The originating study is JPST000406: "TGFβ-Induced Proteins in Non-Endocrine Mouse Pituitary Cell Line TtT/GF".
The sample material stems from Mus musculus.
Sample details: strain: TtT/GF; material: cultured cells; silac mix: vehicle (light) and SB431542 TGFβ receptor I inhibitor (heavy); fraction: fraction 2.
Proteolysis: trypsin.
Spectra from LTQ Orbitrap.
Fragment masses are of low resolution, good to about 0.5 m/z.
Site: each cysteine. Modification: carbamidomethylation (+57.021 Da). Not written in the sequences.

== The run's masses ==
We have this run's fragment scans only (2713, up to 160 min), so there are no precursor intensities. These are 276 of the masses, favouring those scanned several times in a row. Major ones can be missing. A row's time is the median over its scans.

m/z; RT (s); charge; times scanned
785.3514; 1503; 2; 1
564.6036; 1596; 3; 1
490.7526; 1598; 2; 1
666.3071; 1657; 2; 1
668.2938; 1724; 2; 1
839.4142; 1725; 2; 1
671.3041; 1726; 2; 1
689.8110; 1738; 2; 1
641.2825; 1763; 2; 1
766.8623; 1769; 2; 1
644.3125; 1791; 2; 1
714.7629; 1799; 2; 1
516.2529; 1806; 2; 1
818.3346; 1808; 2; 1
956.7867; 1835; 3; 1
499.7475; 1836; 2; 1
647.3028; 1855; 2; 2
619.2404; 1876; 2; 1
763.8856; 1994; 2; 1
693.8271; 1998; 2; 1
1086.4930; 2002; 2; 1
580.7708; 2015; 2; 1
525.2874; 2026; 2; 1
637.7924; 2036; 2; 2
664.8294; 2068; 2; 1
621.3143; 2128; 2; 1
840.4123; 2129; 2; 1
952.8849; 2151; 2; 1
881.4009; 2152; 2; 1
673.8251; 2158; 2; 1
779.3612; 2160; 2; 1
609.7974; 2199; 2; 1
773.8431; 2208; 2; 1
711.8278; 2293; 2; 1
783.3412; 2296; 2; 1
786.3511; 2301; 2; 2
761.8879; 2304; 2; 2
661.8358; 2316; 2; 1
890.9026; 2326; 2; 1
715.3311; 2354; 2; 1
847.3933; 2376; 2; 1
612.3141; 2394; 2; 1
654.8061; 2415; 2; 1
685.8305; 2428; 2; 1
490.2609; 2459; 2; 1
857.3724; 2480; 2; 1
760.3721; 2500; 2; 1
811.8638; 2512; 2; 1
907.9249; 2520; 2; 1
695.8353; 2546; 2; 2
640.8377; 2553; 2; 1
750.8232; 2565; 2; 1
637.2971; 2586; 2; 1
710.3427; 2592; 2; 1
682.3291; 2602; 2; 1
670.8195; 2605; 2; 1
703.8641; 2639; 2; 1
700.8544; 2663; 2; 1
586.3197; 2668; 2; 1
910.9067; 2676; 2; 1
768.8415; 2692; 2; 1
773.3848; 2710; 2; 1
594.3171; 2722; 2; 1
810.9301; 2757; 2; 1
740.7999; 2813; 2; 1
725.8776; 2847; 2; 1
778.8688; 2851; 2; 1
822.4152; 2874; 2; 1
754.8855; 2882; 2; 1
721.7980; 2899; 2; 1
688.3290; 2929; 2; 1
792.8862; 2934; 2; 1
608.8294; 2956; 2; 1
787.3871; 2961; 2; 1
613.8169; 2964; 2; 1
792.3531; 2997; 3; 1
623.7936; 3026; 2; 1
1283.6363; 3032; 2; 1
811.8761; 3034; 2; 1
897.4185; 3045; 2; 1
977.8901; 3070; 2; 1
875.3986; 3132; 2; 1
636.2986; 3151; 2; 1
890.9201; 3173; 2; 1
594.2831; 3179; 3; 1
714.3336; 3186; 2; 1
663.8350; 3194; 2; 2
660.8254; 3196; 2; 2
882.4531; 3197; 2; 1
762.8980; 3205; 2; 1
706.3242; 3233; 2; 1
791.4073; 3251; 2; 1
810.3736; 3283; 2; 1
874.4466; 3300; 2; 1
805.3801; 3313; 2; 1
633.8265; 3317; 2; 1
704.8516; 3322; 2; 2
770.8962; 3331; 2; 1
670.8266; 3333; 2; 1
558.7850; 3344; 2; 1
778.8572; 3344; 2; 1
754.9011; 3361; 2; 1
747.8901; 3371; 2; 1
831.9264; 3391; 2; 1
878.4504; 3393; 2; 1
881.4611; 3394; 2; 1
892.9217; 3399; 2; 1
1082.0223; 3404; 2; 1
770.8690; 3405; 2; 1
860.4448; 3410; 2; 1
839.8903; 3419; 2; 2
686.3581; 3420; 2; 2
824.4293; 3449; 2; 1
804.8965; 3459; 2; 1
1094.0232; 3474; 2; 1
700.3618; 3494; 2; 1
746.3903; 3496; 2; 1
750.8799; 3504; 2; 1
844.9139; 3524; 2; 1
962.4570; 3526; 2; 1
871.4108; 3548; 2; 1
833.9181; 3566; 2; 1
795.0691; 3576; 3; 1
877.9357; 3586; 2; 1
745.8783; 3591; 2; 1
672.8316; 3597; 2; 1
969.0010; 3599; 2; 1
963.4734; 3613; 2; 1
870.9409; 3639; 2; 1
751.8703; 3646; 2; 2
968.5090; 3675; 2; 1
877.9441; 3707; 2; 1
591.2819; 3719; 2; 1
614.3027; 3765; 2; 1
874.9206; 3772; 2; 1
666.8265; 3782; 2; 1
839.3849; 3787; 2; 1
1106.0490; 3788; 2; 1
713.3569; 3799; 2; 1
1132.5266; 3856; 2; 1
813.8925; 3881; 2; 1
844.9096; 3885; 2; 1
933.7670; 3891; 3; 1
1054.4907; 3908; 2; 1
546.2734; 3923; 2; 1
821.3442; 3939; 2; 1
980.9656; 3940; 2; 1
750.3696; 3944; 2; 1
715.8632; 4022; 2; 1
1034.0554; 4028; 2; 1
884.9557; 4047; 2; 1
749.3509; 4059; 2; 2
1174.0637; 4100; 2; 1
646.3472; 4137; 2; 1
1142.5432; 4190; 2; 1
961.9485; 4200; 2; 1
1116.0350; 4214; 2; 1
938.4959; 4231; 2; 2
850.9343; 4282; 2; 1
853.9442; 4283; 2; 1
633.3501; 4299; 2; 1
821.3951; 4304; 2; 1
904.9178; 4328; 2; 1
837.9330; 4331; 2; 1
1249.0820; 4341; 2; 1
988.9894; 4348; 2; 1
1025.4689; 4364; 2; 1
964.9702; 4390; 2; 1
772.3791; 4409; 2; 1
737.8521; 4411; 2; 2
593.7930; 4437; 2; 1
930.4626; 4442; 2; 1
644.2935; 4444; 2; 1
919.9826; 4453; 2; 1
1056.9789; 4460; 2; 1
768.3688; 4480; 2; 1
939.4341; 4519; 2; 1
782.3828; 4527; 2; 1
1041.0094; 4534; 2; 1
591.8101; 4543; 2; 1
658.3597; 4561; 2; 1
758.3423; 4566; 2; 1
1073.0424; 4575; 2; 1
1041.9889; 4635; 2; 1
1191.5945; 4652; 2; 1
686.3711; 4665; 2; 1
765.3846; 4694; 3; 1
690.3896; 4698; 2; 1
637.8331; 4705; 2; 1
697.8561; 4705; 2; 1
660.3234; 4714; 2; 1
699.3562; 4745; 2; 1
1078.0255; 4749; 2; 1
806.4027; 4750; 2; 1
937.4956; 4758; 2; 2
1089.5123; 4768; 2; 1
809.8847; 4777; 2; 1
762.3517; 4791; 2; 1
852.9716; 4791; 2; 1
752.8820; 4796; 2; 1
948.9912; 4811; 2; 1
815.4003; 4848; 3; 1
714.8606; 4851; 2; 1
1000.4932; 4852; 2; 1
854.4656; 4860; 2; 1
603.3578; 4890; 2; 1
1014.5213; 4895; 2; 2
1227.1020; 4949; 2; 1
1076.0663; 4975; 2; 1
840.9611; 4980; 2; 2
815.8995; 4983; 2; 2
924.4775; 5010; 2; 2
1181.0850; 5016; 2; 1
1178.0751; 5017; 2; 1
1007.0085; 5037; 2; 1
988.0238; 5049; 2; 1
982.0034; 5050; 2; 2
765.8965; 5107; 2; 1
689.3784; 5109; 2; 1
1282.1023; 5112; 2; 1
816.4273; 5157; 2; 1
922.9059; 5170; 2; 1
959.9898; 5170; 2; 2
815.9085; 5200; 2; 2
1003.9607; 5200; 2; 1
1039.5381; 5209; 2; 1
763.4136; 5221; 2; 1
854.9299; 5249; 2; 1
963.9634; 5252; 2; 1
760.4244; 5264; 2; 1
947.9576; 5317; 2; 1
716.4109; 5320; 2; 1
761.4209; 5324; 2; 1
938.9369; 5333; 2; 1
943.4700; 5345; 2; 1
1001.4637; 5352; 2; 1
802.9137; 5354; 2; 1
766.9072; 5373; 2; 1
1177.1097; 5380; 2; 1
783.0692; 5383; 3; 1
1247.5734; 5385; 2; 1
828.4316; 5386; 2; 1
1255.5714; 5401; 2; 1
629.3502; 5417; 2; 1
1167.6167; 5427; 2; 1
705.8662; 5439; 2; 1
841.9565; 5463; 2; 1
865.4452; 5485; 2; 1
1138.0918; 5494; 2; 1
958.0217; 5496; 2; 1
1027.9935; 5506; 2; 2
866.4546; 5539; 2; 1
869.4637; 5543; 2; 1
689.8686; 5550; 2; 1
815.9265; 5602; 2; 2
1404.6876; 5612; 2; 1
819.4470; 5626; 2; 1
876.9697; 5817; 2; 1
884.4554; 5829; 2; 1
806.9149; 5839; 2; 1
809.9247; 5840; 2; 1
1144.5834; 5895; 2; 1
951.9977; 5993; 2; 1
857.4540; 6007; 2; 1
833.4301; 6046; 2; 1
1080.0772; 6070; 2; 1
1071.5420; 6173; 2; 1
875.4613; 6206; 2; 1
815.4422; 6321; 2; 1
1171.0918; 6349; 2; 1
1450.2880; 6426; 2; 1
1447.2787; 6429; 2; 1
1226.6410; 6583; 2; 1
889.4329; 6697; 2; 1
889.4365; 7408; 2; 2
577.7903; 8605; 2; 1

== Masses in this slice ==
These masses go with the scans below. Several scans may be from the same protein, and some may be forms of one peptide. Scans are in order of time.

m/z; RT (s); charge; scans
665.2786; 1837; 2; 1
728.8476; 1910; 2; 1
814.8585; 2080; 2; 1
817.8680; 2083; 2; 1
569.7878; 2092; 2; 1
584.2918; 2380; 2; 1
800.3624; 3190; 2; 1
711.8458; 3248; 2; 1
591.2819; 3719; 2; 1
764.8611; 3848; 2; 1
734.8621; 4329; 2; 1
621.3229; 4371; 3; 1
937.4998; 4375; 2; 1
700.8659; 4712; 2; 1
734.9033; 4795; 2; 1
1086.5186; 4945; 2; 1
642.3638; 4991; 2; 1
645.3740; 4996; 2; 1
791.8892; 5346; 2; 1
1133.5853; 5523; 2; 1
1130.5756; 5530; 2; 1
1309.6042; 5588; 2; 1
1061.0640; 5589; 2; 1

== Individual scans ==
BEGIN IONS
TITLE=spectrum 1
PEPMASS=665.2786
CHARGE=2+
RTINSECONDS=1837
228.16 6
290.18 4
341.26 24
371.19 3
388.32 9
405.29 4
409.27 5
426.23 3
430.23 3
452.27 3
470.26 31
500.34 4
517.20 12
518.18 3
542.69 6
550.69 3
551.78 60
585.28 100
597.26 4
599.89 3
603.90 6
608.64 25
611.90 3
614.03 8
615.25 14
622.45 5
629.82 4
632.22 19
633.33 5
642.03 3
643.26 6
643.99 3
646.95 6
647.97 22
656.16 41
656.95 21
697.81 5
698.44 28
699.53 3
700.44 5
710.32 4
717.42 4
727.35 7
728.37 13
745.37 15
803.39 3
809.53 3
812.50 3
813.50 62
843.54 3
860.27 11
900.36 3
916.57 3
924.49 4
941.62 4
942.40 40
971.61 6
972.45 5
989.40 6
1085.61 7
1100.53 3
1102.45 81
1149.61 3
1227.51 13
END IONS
Assignments:
228.16 → b2
341.26 → y2
371.19 → b3-NH3
388.32 → b3
452.27 → y3-H2O
470.26 → y3
500.34 → b4-NH3
517.20 → b4
518.18 → b4 iso1
551.78 → y8^2
585.28 → y4
608.64 → y9^2
615.25 → b5-NH3
632.22 → b5
633.33 → b5 iso1
656.16 → prec-H2O^2
698.44 → y5
699.53 → y5 iso1
727.35 → b6-H2O
728.37 → b6-NH3
745.37 → b6
813.50 → y6
860.27 → b7
924.49 → y7-H2O
942.40 → y7
989.40 → b8
1102.45 → y8
Candidates:
- LNCEDIDECR(+6): secure, 99%
From: EGF-containing fibulin-like extracellular matrix protein 1 (Efemp1, Q8BPB5)

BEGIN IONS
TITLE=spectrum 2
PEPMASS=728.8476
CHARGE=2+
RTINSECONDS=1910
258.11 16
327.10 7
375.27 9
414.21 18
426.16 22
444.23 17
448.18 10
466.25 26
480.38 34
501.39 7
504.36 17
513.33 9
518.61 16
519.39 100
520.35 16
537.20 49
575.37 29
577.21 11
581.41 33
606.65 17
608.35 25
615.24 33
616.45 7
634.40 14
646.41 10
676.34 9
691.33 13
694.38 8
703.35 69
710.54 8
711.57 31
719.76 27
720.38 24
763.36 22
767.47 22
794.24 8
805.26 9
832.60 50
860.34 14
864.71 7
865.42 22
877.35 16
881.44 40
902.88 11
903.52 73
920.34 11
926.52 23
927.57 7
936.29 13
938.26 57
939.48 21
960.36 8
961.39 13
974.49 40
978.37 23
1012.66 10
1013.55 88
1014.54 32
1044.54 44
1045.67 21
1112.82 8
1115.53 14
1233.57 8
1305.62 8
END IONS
Assignments:
327.10 → b4-H2O
426.16 → b5-H2O
444.23 → b5
501.39 → y5-H2O
513.33 → b6-H2O
519.39 → y5
520.35 → y5 iso1
634.40 → y6
676.34 → b7-H2O
694.38 → b7
719.76 → prec-H2O^2
763.36 → y7
920.34 → b9-H2O
926.52 → y8
927.57 → y8 iso1
1013.55 → y9
1014.54 → y9 iso1
1233.57 → b12
Candidates:
- GDATVSYEDPPTAK(+6): secure, 99%
From: RNA-binding protein EWS (Ewsr1, Q61545)

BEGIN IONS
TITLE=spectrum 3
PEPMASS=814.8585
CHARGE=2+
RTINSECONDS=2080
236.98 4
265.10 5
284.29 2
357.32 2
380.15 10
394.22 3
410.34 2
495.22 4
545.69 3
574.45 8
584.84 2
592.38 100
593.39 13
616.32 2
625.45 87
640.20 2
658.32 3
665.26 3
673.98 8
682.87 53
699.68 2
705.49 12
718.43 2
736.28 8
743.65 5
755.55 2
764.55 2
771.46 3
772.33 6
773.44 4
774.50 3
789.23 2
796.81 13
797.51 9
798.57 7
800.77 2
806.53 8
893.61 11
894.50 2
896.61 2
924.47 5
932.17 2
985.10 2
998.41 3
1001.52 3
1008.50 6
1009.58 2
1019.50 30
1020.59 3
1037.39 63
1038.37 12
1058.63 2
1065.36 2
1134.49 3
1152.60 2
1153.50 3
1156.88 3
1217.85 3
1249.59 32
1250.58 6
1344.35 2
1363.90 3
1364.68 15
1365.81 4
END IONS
Assignments:
265.10 → b2
380.15 → b3
394.22 → y3
495.22 → y4
574.45 → y5-H2O
592.38 → y5
625.45 → y12^2
682.87 → y13^2
705.49 → y6
718.43 → b7-H2O
736.28 → b7
893.61 → y8
894.50 → y8 iso1
924.47 → b9
1008.50 → y9
1009.58 → y9 iso1
1019.50 → b10-H2O
1020.59 → b10-H2O iso1
1037.39 → b10
1038.37 → b10 iso1
1249.59 → y12
1250.58 → y12 iso1
1364.68 → y13
1365.81 → y13 iso1
Candidates:
- TYDPSGDSTLPTCSK: secure, 99%
From: Nucleolar protein 58 (Nop58, Q6DFW4)

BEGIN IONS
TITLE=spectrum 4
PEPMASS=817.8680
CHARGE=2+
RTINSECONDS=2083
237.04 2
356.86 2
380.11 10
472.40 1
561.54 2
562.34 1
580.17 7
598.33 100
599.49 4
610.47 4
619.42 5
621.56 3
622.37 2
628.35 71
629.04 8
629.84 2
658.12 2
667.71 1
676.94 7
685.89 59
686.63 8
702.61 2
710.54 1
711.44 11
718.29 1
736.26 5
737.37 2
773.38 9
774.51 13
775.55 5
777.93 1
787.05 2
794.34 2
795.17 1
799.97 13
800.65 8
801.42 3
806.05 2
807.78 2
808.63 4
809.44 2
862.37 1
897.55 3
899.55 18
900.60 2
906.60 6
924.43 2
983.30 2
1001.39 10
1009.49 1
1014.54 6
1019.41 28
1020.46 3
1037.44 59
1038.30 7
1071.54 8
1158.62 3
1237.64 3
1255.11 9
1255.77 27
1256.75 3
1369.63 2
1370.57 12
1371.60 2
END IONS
Relative to scan 3, the neutral mass is about 6.02 Da heavier. Shared peaks include scan 3's b3, b7, b9 and b10. Shifted by that mass: that scan's y5 to 598.33, y6 to 711.44, y8 to 899.55, y9 to 1014.54, y12 to 1255.77.
Assignments:
237.04 → a2
380.11 → b3
598.33 → y5
599.49 → y5 iso1
619.42 → y12-H2O^2
628.35 → y12^2
676.94 → y13-H2O^2
685.89 → y13^2
711.44 → y6
736.26 → b7
737.37 → b7 iso1
794.34 → y7-H2O
795.17 → y7-H2O iso1
899.55 → y8
900.60 → y8 iso1
924.43 → b9
1014.54 → y9
1019.41 → b10-H2O
1020.46 → b10-H2O iso1
1037.44 → b10
1038.30 → b10 iso1
1071.54 → y10
1158.62 → y11
1237.64 → y12-H2O
1255.77 → y12
1256.75 → y12 iso1
1370.57 → y13
1371.60 → y13 iso1
Candidates:
- TYDPSGDSTLPTCSK(+6): secure, 99%
From: Nucleolar protein 58 (Nop58, Q6DFW4)

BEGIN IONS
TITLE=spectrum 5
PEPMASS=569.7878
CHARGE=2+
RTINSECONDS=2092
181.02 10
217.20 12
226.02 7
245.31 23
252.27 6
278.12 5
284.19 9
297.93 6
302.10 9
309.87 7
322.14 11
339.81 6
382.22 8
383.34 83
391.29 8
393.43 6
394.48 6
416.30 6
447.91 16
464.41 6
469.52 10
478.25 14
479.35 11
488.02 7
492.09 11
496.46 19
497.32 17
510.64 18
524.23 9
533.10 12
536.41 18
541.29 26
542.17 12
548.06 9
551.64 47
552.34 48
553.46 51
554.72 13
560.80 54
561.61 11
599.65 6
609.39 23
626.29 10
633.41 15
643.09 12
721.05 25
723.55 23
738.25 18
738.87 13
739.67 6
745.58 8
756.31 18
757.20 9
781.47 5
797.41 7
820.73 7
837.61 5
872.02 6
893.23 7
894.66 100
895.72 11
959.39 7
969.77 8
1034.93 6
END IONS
Assignments:
217.20 → a2
245.31 → b2
284.19 → b3-H2O
302.10 → b3
383.34 → y3
416.30 → b4
447.91 → y8^2
496.46 → y4
560.80 → prec-H2O^2
609.39 → y5
626.29 → b6-NH3
723.55 → y6
756.31 → b7
757.20 → b7 iso1
837.61 → y7
894.66 → y8
895.72 → y8 iso1
Candidates:
- DEGNNLLTEK(+6): secure, 99%
From: SPARC (Sparc, P07214)

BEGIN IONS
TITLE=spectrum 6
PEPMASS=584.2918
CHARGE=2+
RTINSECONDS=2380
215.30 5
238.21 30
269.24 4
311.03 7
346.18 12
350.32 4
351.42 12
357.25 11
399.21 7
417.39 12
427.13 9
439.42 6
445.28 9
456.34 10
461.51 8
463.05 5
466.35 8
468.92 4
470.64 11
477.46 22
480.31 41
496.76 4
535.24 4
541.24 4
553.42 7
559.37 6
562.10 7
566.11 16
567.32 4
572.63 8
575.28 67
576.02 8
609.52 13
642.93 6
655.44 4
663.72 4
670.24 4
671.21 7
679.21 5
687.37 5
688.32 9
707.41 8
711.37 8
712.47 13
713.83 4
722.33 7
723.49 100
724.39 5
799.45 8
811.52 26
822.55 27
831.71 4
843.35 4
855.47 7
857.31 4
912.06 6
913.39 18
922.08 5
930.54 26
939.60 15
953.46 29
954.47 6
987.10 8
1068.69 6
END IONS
Assignments:
215.30 → b2
238.21 → y2
346.18 → b3
351.42 → y3
417.39 → a4
427.13 → b4-H2O
445.28 → b4
477.46 → y8^2
480.31 → y4
541.24 → b5-H2O
559.37 → b5
575.28 → prec-H2O^2
609.52 → y5
670.24 → b6-H2O
688.32 → b6
723.49 → y6
724.39 → y6 iso1
799.45 → b7-H2O
822.55 → y7
913.39 → b8-NH3
930.54 → b8
953.46 → y8
954.47 → y8 iso1
1068.69 → y9
Candidates:
- VDMVNEEIGR(+6): secure, 99%
From: Elongation factor-like GTPase 1 (Efl1, Q8C0D5)

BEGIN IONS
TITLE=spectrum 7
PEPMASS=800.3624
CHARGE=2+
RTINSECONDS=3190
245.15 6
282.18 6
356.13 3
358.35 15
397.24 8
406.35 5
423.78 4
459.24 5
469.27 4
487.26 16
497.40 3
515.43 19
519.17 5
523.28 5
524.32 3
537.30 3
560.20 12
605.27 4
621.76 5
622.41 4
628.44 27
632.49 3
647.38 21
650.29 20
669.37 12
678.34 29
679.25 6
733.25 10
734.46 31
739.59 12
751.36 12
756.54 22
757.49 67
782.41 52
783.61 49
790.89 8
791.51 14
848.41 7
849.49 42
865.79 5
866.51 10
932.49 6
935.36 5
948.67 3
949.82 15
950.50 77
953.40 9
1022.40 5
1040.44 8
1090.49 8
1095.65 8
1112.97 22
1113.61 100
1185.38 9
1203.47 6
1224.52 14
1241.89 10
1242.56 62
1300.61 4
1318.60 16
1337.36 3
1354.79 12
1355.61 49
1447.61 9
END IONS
Assignments:
245.15 → b2
282.18 → y2
358.35 → b3
397.24 → y3
459.24 → a4
469.27 → b4-H2O
487.26 → b4
560.20 → y4
621.76 → y10^2
622.41 → a5
632.49 → b5-H2O
647.38 → y5
650.29 → b5
669.37 → y11-H2O^2
678.34 → y11^2
733.25 → b6-H2O
734.46 → y6
751.36 → b6
791.51 → prec-H2O^2
848.41 → b7-H2O
849.49 → y7
866.51 → b7
932.49 → y8-H2O
935.36 → b8-H2O
950.50 → y8
953.40 → b8
1022.40 → b9-H2O
1040.44 → b9
1095.65 → y9-H2O
1113.61 → y9
1185.38 → b10-H2O
1203.47 → b10
1224.52 → y10-H2O
1242.56 → y10
1300.61 → b11-H2O
1318.60 → b11
1355.61 → y11
1447.61 → b12
Candidates:
- MLLEYTDSSYDEK(+6): secure, 99%
From: Glutathione S-transferase Mu 1 (Gstm1, P10649)

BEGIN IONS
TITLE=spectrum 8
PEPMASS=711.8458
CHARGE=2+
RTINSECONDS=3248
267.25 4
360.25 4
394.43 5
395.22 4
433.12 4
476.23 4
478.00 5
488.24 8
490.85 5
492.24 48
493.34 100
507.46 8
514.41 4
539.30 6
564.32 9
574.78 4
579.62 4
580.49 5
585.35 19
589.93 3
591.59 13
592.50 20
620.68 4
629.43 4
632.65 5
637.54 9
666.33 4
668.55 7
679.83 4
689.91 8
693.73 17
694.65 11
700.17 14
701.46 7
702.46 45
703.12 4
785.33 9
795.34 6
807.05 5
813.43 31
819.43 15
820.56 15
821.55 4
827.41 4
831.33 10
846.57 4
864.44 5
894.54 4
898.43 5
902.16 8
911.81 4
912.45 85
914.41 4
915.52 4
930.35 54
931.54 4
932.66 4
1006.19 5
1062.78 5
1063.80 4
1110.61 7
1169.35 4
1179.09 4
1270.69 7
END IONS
Assignments:
267.25 → y2
360.25 → b3
476.23 → y4-NH3
493.34 → y4
585.35 → b5-H2O
592.50 → y5
700.17 → b6-H2O
702.46 → prec-H2O^2
813.43 → b7-H2O
820.56 → y7
821.55 → y7 iso1
831.33 → b7
912.45 → b8-H2O
930.35 → b8
931.54 → b8 iso1
1270.69 → b11
Candidates:
- ETEGWDIVPENK(+6): secure, 99%
From: Aspartyl aminopeptidase (Dnpep, Q9Z2W0)

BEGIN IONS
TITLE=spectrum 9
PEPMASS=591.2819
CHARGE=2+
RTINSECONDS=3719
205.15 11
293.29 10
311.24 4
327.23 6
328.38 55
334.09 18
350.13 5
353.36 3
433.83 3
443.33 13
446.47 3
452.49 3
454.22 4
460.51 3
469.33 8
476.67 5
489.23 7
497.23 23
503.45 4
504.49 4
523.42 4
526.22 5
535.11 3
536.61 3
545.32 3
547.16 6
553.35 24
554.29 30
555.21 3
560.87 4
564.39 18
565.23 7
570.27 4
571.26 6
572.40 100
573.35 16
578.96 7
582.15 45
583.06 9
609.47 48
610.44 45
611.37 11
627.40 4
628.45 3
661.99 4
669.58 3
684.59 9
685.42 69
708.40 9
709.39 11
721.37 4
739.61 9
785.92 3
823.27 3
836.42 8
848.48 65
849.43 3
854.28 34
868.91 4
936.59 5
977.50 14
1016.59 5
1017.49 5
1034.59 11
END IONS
Assignments:
205.15 → b2
311.24 → y2-NH3
328.38 → y2
334.09 → b3
443.33 → y3
497.23 → b4
572.40 → y4
573.35 → y4 iso1
582.15 → prec-H2O^2
685.42 → y5
721.37 → b6-H2O
836.42 → b7-H2O
848.48 → y6
849.43 → y6 iso1
854.28 → b7
977.50 → y7
1016.59 → y8-H2O
1017.49 → y8-NH3
1034.59 → y8
Candidates:
- FGEYIEDFR(+6): secure, 99%
From: GRAM domain-containing protein 4 (Gramd4, Q8CB44)

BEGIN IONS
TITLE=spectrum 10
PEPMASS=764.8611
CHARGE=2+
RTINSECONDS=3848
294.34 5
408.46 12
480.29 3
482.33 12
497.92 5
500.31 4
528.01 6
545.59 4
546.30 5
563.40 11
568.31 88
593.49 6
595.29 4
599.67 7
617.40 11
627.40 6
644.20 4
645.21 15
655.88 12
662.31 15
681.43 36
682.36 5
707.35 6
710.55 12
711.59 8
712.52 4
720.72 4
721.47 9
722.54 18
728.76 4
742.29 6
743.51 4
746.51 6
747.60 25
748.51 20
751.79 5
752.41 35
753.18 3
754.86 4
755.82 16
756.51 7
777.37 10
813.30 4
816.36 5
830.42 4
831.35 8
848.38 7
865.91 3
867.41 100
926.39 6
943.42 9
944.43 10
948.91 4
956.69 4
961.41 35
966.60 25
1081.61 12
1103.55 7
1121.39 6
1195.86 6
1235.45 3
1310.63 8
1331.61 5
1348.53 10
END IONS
Assignments:
294.34 → y2
408.46 → y3
546.30 → b5-NH3
563.40 → b5
568.31 → y4
644.20 → b6-H2O
645.21 → b6-NH3
655.88 → y11^2
662.31 → b6
681.43 → y5
682.36 → y5 iso1
752.41 → y6
755.82 → prec-H2O^2
777.37 → b7
830.42 → b8-H2O
831.35 → b8-NH3
848.38 → b8
867.41 → y7
943.42 → b9-H2O
944.43 → b9-NH3
961.41 → b9
966.60 → y8
1081.61 → y9
1103.55 → b10-H2O
1121.39 → b10
1235.45 → b11
1310.63 → y11
1331.61 → b12-NH3
1348.53 → b12
Candidates:
- AFDNDVDALCNLR(+6): secure, 99%
From: Propionyl-CoA carboxylase beta chain, mitochondrial (Pccb, Q99MN9)

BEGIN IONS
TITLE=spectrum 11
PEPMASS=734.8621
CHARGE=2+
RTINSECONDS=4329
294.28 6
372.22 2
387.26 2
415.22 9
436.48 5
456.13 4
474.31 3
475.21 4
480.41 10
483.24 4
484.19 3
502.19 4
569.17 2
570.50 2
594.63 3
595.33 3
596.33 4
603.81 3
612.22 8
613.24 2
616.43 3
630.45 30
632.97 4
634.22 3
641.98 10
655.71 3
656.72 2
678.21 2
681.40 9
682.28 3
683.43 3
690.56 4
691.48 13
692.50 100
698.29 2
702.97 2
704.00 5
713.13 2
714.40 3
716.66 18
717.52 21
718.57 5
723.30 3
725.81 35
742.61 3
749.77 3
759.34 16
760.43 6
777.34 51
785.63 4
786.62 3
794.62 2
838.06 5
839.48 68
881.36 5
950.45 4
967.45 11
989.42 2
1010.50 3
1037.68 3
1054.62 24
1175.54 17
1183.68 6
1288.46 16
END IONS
Assignments:
294.28 → y2
387.26 → a4
415.22 → b4
474.31 → a5
480.41 → y3
502.19 → b5
595.33 → y4
612.22 → b6-H2O
630.45 → b6
641.98 → y10^2
692.50 → y5
725.81 → prec-H2O^2
759.34 → b7-H2O
777.34 → b7
839.48 → y6
950.45 → y7-NH3
967.45 → y7
989.42 → b9
1054.62 → y8
1175.54 → b10
1183.68 → y9
Candidates:
- ADVESQFPDWIR(+6): secure, 99%
From: SUN domain-containing protein 2 (Sun2, Q8BJS4)

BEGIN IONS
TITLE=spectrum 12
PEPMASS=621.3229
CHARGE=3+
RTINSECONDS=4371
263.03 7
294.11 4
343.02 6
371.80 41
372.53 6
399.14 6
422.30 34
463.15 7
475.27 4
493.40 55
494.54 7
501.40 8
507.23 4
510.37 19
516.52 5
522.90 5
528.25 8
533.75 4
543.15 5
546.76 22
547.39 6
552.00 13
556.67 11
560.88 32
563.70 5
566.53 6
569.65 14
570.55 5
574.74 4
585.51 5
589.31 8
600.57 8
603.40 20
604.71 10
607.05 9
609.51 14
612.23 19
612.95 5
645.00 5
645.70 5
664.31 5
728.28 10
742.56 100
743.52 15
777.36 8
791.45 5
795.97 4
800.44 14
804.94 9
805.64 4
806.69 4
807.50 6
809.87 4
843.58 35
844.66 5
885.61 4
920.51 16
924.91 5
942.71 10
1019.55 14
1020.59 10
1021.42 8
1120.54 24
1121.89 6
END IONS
Assignments:
371.80 → y6^2
422.30 → y7^2
475.27 → b4-H2O
493.40 → b4
494.54 → b4 iso1
510.37 → b9^2
516.52 → y4
552.00 → b10-H2O^2
560.88 → b10^2
603.40 → b5-H2O
609.51 → b11^2
742.56 → y6
743.52 → y6 iso1
800.44 → y14^2
807.50 → b7
843.58 → y7
920.51 → b8
942.71 → y8
1019.55 → b9
1020.59 → b9 iso1
1120.54 → b10
Candidates:
- FDDDKVSIVTPEDILR: secure, 99%
From: Ubiquitin carboxyl-terminal hydrolase 14 (Usp14, Q9JMA1)

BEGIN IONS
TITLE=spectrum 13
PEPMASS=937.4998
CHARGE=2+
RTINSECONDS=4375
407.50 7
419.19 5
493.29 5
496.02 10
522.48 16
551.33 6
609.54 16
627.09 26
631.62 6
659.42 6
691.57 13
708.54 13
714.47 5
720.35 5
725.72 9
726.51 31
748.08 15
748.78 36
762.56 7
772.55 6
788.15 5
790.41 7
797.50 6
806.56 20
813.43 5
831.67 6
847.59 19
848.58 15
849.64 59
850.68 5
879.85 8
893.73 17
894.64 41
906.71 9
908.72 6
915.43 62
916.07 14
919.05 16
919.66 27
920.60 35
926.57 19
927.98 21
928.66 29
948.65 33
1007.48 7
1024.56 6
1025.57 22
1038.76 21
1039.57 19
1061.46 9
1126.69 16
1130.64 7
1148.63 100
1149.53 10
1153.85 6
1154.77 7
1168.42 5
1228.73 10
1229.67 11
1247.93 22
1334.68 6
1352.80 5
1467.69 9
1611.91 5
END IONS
Assignments:
407.50 → y3
493.29 → b4
522.48 → y4
609.54 → b5-H2O
691.57 → y12^2
708.54 → b6-H2O
726.51 → b6
748.78 → y6
806.56 → y14^2
813.43 → b7
831.67 → y7-H2O
847.59 → b15^2
849.64 → y7
850.68 → y7 iso1
908.72 → b8-H2O
926.57 → b8
928.66 → prec-H2O^2
948.65 → y8
1007.48 → b9-H2O
1025.57 → b9
1126.69 → b10
1130.64 → y10-H2O
1148.63 → y10
1149.53 → y10 iso1
1247.93 → y11
1334.68 → b12-H2O
1352.80 → b12
1467.69 → b13
1611.91 → y14
Candidates:
- FDDDK(+6)VSIVTPEDILR(+6): secure, 99%
From: Ubiquitin carboxyl-terminal hydrolase 14 (Usp14, Q9JMA1)

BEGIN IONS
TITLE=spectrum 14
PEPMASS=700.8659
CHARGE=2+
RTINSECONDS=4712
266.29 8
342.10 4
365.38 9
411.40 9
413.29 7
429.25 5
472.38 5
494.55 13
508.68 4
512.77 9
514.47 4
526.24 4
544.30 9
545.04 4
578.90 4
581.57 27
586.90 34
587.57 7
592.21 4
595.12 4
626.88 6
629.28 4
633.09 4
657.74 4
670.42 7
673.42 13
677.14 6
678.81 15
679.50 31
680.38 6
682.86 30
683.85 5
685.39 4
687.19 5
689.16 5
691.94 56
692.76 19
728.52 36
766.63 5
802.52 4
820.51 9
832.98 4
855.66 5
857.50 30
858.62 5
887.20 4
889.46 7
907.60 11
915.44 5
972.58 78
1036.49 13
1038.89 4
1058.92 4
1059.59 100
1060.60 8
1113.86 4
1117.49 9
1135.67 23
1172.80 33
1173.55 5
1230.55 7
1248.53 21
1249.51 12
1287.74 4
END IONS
Assignments:
266.29 → y2
342.10 → b3
365.38 → y3
411.40 → b4-H2O
429.25 → b4
494.55 → y4
526.24 → b5-H2O
544.30 → b5
581.57 → y5
586.90 → y10^2
673.42 → b6
691.94 → prec-H2O^2
728.52 → y6
802.52 → b7-H2O
820.51 → b7
857.50 → y7
858.62 → y7 iso1
889.46 → b8-H2O
907.60 → b8
972.58 → y8
1036.49 → b9
1059.59 → y9
1060.60 → y9 iso1
1117.49 → b10-H2O
1135.67 → b10
1172.80 → y10
1230.55 → b11-H2O
1248.53 → b11
1249.51 → b11 iso1
1287.74 → y11
Candidates:
- LDISDEFSEVIK(+6): secure, 99%
From: EH domain-containing protein 1 (Ehd1, Q9WVK4) (or a close relative)

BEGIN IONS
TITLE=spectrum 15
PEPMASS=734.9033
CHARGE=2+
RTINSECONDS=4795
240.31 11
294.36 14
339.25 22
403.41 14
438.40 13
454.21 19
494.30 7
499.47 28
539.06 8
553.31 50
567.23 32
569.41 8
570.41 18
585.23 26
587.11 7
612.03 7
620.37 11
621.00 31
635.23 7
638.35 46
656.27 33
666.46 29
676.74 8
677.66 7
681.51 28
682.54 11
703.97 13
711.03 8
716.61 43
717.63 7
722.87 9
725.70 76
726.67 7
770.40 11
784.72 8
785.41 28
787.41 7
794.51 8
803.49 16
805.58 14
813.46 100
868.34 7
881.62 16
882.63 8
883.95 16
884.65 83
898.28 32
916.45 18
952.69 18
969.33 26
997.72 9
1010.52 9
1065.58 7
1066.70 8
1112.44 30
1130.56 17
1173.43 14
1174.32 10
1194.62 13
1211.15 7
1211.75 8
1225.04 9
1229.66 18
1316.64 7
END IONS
Assignments:
339.25 → y3
438.40 → y4
454.21 → b4-H2O
499.47 → y9^2
553.31 → y5
567.23 → b5-H2O
585.23 → b5
612.03 → y11-H2O^2
621.00 → y11^2
638.35 → b6-H2O
656.27 → b6
666.46 → y6
725.70 → prec-H2O^2
785.41 → b7-H2O
803.49 → b7
813.46 → y7
884.65 → y8
916.45 → b8
997.72 → y9
1112.44 → y10
1130.56 → b10
1211.75 → b11-H2O
1229.66 → b11
1316.64 → b12
Candidates:
- EVQDLAFLDVVSK(+6): secure, 99%
From: Rap1 GTPase-GDP dissociation stimulator 1 (Rap1gds1, E9Q912)

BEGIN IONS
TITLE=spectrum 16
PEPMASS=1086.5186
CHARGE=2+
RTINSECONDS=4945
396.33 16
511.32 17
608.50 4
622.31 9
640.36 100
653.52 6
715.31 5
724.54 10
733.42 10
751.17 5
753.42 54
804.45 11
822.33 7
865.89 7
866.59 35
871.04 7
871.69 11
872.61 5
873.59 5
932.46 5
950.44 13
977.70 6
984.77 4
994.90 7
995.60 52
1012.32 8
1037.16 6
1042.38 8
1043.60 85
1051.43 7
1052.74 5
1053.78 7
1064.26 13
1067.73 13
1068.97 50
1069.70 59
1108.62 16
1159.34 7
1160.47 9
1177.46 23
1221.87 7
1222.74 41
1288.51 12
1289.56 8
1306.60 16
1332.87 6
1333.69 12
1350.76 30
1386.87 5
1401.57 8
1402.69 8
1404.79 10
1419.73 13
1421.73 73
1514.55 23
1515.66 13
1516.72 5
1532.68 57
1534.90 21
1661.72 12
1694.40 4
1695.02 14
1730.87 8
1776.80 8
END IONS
Assignments:
396.33 → y3
511.32 → y4
622.31 → y5-H2O
640.36 → y5
733.42 → b7-H2O
753.42 → y6
804.45 → b8-H2O
822.33 → b8
866.59 → y7
932.46 → b9-H2O
950.44 → b9
977.70 → y8-H2O
995.60 → y8
1108.62 → y9
1160.47 → b11-NH3
1177.46 → b11
1222.74 → y10
1288.51 → b12-H2O
1306.60 → b12
1332.87 → y11-H2O
1333.69 → y11-NH3
1350.76 → y11
1401.57 → b13-H2O
1404.79 → y12-NH3
1419.73 → b13
1421.73 → y12
1532.68 → b14
1534.90 → y13
1661.72 → b15
1695.02 → y14
1776.80 → b16
Candidates:
- ASDGFCIAQNIELIEDSQR(+6): secure, 99%
From: Lymphocyte antigen 6C1 (Ly6c1, P0CW02) (or a close relative)

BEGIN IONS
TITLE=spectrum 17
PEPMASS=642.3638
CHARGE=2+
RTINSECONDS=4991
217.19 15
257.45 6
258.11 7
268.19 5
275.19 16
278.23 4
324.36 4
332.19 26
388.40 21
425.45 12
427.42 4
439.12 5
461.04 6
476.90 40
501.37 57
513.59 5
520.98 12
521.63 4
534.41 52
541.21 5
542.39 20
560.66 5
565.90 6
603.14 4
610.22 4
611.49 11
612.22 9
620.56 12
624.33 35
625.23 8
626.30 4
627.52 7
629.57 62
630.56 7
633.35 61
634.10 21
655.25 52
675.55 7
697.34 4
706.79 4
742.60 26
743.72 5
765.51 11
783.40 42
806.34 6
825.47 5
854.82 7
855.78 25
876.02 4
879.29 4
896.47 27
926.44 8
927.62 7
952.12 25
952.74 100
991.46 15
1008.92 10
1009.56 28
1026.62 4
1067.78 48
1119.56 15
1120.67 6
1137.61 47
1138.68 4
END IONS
Assignments:
217.19 → b2
275.19 → y2
332.19 → b3
388.40 → y3
476.90 → y8^2
501.37 → y4
534.41 → y9^2
542.39 → b5
611.49 → y5-H2O
629.57 → y5
630.56 → y5 iso1
633.35 → prec-H2O^2
655.25 → b6
742.60 → y6
743.72 → y6 iso1
765.51 → b7-H2O
783.40 → b7
855.78 → y7
896.47 → b8
952.74 → y8
1009.56 → b9
1067.78 → y9
1119.56 → b10-H2O
1137.61 → b10
1138.68 → b10 iso1
Candidates:
- TDDPLLQLLQK: secure, 99%
From: m7GpppX diphosphatase (Dcps, Q9DAR7)

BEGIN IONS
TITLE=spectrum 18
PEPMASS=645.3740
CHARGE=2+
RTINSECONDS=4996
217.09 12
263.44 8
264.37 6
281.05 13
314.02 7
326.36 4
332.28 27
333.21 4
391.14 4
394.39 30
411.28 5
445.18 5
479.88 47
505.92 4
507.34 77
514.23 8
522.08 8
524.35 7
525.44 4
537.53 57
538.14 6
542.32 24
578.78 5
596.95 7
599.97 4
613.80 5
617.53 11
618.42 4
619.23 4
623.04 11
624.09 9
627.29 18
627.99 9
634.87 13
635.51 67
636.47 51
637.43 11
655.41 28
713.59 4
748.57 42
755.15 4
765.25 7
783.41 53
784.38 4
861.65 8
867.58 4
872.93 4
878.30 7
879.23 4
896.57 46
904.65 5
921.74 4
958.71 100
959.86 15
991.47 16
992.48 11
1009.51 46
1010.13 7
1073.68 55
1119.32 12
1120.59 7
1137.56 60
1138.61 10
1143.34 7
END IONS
Against scan 17, the neutral mass is about 6.02 Da heavier. The peaks in common include scan 17's b2, b3, b5, b6, b7, b8, b9 and b10. Moved by the same mass: scan 17's y2 to 281.05, y3 to 394.39, y4 to 507.34, y5 to 635.51, y6 to 748.57.
Assignments:
217.09 → b2
281.05 → y2
314.02 → b3-H2O
332.28 → b3
394.39 → y3
411.28 → b4-H2O
479.88 → y8^2
507.34 → y4
514.23 → a5
524.35 → b5-H2O
537.53 → y9^2
542.32 → b5
635.51 → y5
655.41 → b6
748.57 → y6
783.41 → b7
784.38 → b7 iso1
861.65 → y7
896.57 → b8
958.71 → y8
959.86 → y8 iso1
991.47 → b9-H2O
992.48 → b9-H2O iso1
1009.51 → b9
1073.68 → y9
1120.59 → b10-NH3
1137.56 → b10
1138.61 → b10 iso1
Candidates:
- TDDPLLQLLQK(+6): secure, 99%
From: m7GpppX diphosphatase (Dcps, Q9DAR7)

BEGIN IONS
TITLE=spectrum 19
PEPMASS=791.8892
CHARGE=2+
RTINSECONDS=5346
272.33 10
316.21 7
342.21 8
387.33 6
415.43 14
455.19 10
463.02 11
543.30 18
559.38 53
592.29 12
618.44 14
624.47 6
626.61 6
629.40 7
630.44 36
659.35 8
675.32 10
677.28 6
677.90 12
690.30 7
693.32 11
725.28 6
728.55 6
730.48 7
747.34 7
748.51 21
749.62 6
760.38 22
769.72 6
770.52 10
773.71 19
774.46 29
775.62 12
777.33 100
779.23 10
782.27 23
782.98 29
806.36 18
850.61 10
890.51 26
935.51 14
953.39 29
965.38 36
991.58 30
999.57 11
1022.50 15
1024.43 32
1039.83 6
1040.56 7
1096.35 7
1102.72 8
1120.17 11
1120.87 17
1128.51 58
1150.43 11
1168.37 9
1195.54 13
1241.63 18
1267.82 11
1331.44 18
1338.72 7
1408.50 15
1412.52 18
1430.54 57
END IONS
Assignments:
316.21 → b3
415.43 → y3
463.02 → b4
543.30 → y4
592.29 → b5
630.44 → y5
675.32 → b6-H2O
693.32 → b6
725.28 → y12-H2O^2
760.38 → y6-NH3
777.33 → y6
782.98 → prec-H2O^2
806.36 → b7
890.51 → y7
935.51 → b8-H2O
953.39 → b8
991.58 → y8
1022.50 → b9-H2O
1040.56 → b9
1102.72 → y9-H2O
1150.43 → b10-H2O
1168.37 → b10
1267.82 → y10
1331.44 → b11
1338.72 → y11
1412.52 → b12-H2O
1430.54 → b12
Candidates:
- DEAFETIFSQYVK(+6): secure, 99%
From: GRAM domain-containing protein 4 (Gramd4, Q8CB44)

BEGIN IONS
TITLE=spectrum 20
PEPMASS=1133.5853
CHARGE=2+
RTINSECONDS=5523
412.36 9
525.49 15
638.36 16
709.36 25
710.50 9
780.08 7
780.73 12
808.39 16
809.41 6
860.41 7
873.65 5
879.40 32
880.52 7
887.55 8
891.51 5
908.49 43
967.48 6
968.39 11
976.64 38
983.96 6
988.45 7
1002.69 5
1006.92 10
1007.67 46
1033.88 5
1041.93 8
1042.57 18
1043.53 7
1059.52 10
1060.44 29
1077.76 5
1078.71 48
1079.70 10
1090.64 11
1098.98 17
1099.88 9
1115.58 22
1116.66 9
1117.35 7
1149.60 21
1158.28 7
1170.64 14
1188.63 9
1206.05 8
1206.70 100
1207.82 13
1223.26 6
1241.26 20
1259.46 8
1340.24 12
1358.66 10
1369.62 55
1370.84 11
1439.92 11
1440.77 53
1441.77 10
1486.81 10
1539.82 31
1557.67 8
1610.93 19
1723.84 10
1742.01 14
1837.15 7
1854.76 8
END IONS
Assignments:
412.36 → y4 or b4
525.49 → y5
638.36 → y6 or b6-H2O
709.36 → y7 or b7-H2O
780.73 → y8
808.39 → b8-H2O
879.40 → b9-H2O
891.51 → y9-NH3
908.49 → y9
967.48 → y20-H2O^2
976.64 → y20^2
1007.67 → y10
1033.88 → y21^2
1042.57 → b10-H2O
1060.44 → b10
1078.71 → y11
1079.70 → y11 iso1
1117.35 → b11
1149.60 → y12
1170.64 → b12-H2O
1188.63 → b12
1206.70 → y13
1207.82 → y13 iso1
1259.46 → b13
1358.66 → b14
1369.62 → y14
1440.77 → y15
1441.77 → y15 iso1
1486.81 → b15
1539.82 → y16
1557.67 → b16
1610.93 → y17
1723.84 → b18-H2O
1742.01 → b18
Candidates:
- SINPDEAVAYGAAVQAAILSGDK(+6): secure, 99%
From: Heat shock cognate 71 kDa protein (Hspa8, P63017)

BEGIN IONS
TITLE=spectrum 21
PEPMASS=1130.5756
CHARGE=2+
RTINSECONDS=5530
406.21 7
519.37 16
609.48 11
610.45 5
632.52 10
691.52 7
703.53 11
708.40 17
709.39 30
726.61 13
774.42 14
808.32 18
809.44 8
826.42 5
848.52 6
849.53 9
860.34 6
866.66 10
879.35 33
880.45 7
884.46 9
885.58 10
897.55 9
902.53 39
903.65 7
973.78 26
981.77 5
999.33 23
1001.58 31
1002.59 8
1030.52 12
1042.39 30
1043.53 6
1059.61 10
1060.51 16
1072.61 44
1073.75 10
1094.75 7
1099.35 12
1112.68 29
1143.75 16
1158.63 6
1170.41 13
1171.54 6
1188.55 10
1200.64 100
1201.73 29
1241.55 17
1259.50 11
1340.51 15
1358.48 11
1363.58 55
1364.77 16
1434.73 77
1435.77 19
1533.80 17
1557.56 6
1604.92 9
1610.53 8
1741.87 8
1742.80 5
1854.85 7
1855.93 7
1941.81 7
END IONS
Compared with scan 20, the neutral mass is about 6.02 Da lighter. Shared peaks include scan 20's b10, b12, b13 and b18. Moved by the same mass: scan 20's y5 to 519.37, y8 to 774.42, y9 to 902.53, y10 to 1001.58, y11 to 1072.61.
Assignments:
406.21 → y4
519.37 → y5
632.52 → y6
703.53 → y7
709.39 → b7-H2O
774.42 → y8
808.32 → b8-H2O
826.42 → b8
879.35 → b9-H2O
884.46 → y9-H2O
897.55 → b9
902.53 → y9
903.65 → y9 iso1
973.78 → y20^2
1001.58 → y10
1002.59 → y10 iso1
1030.52 → y21^2
1042.39 → b10-H2O
1060.51 → b10
1072.61 → y11
1073.75 → y11 iso1
1143.75 → y12
1188.55 → b12
1200.64 → y13
1201.73 → y13 iso1
1241.55 → b13-H2O
1259.50 → b13
1363.58 → y14
1364.77 → y14 iso1
1434.73 → y15
1435.77 → y15 iso1
1533.80 → y16
1604.92 → y17
1741.87 → b18
1742.80 → b18 iso1
1854.85 → b19
1855.93 → b19 iso1
Candidates:
- SINPDEAVAYGAAVQAAILSGDK: secure, 99%
From: Heat shock cognate 71 kDa protein (Hspa8, P63017)

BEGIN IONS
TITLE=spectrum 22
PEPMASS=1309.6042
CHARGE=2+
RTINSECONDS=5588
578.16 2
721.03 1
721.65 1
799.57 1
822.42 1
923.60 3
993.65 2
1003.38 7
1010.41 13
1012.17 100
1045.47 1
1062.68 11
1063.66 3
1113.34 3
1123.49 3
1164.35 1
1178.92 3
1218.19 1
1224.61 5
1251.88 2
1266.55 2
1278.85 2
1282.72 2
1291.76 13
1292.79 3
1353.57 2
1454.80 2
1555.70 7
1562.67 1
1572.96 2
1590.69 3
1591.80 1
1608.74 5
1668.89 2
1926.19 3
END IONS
Assignments:
822.42 → y7
923.60 → y8
1010.41 → y9
1012.17 → y18^2
1045.47 → b9-H2O
1062.68 → y19^2
1113.34 → y20^2
1123.49 → y10
1178.92 → y21^2
1224.61 → y11
1353.57 → y12
1454.80 → y13
1555.70 → y14
1590.69 → b14-H2O
1591.80 → b14-H2O iso1
1608.74 → b14
Candidates:
- DFMTTPPCITTETISTTMENSLK: secure, 99%
From: Band 4.1-like protein 1 (Epb41l1, Q9Z2H5)

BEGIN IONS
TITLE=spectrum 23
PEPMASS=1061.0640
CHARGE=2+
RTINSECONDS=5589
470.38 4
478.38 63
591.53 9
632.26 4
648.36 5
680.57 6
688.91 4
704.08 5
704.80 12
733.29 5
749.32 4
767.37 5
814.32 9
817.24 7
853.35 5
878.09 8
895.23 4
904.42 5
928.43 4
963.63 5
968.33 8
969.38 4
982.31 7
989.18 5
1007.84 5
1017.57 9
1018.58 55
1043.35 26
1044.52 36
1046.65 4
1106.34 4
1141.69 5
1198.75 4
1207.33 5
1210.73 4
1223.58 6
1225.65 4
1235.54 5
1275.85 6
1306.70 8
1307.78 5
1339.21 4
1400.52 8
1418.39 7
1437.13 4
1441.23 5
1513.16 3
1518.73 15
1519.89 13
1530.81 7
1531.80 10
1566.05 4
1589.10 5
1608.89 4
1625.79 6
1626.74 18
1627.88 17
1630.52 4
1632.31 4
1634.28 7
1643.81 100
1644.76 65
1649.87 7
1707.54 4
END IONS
Assignments:
478.38 → y4
591.53 → y5
704.80 → y6
1007.84 → y9
1306.70 → y12
1307.78 → y12 iso1
1400.52 → b13-NH3
1518.73 → y14
1519.89 → y14 iso1
1530.81 → b14
1625.79 → b15-H2O
1626.74 → b15-NH3
1627.88 → b15-NH3 iso1
1643.81 → b15
1644.76 → b15 iso1
Candidates:
- IVFENPDPSDGFVLIPDLK(+6): probable, 90%
From: m7GpppX diphosphatase (Dcps, Q9DAR7)

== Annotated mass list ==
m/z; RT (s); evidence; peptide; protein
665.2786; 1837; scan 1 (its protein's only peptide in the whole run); LNCEDIDECR(+6); Efemp1 (rests on one peptide)
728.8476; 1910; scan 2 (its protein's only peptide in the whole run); GDATVSYEDPPTAK(+6); Ewsr1 (rests on one peptide)
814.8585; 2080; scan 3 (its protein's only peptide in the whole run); TYDPSGDSTLPTCSK; Nop58 (rests on one peptide)
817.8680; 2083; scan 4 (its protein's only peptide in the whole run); TYDPSGDSTLPTCSK(+6); Nop58 (rests on one peptide)
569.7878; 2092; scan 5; DEGNNLLTEK(+6); Sparc
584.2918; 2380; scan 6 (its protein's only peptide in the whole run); VDMVNEEIGR(+6); Efl1 (rests on one peptide)
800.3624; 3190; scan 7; MLLEYTDSSYDEK(+6); Gstm1
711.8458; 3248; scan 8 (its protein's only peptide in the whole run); ETEGWDIVPENK(+6); Dnpep (rests on one peptide)
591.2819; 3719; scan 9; FGEYIEDFR(+6); Gramd4
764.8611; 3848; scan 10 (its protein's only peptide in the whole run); AFDNDVDALCNLR(+6); Pccb (rests on one peptide)
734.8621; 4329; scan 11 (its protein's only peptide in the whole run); ADVESQFPDWIR(+6); Sun2 (rests on one peptide)
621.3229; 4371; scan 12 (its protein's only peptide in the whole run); FDDDKVSIVTPEDILR; Usp14 (rests on one peptide)
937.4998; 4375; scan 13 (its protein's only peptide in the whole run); FDDDK(+6)VSIVTPEDILR(+6); Usp14 (rests on one peptide)
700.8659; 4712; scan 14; LDISDEFSEVIK(+6); Ehd1 (or a close relative)
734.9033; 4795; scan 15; EVQDLAFLDVVSK(+6); Rap1gds1
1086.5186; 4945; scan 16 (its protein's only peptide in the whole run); ASDGFCIAQNIELIEDSQR(+6); Ly6c1 (or a close relative) (rests on one peptide)
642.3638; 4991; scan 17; TDDPLLQLLQK; Dcps
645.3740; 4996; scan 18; TDDPLLQLLQK(+6); Dcps
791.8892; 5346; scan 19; DEAFETIFSQYVK(+6); Gramd4
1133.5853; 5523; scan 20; SINPDEAVAYGAAVQAAILSGDK(+6); Hspa8
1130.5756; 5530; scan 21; SINPDEAVAYGAAVQAAILSGDK; Hspa8
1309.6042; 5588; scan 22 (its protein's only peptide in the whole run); DFMTTPPCITTETISTTMENSLK; Epb41l1 (rests on one peptide)
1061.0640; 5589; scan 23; IVFENPDPSDGFVLIPDLK(+6); Dcps

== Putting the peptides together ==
- Scans 9 and 19: 2 peptides of GRAM domain-containing protein 4 (Gramd4, Q8CB44). These scans cover residues 229-237 and 610-622 of its 633 residues.
- Scans 17, 18 and 23: 2 peptides of m7GpppX diphosphatase (Dcps, Q9DAR7). These scans cover residues 188-206 and 322-332 of its 338 residues.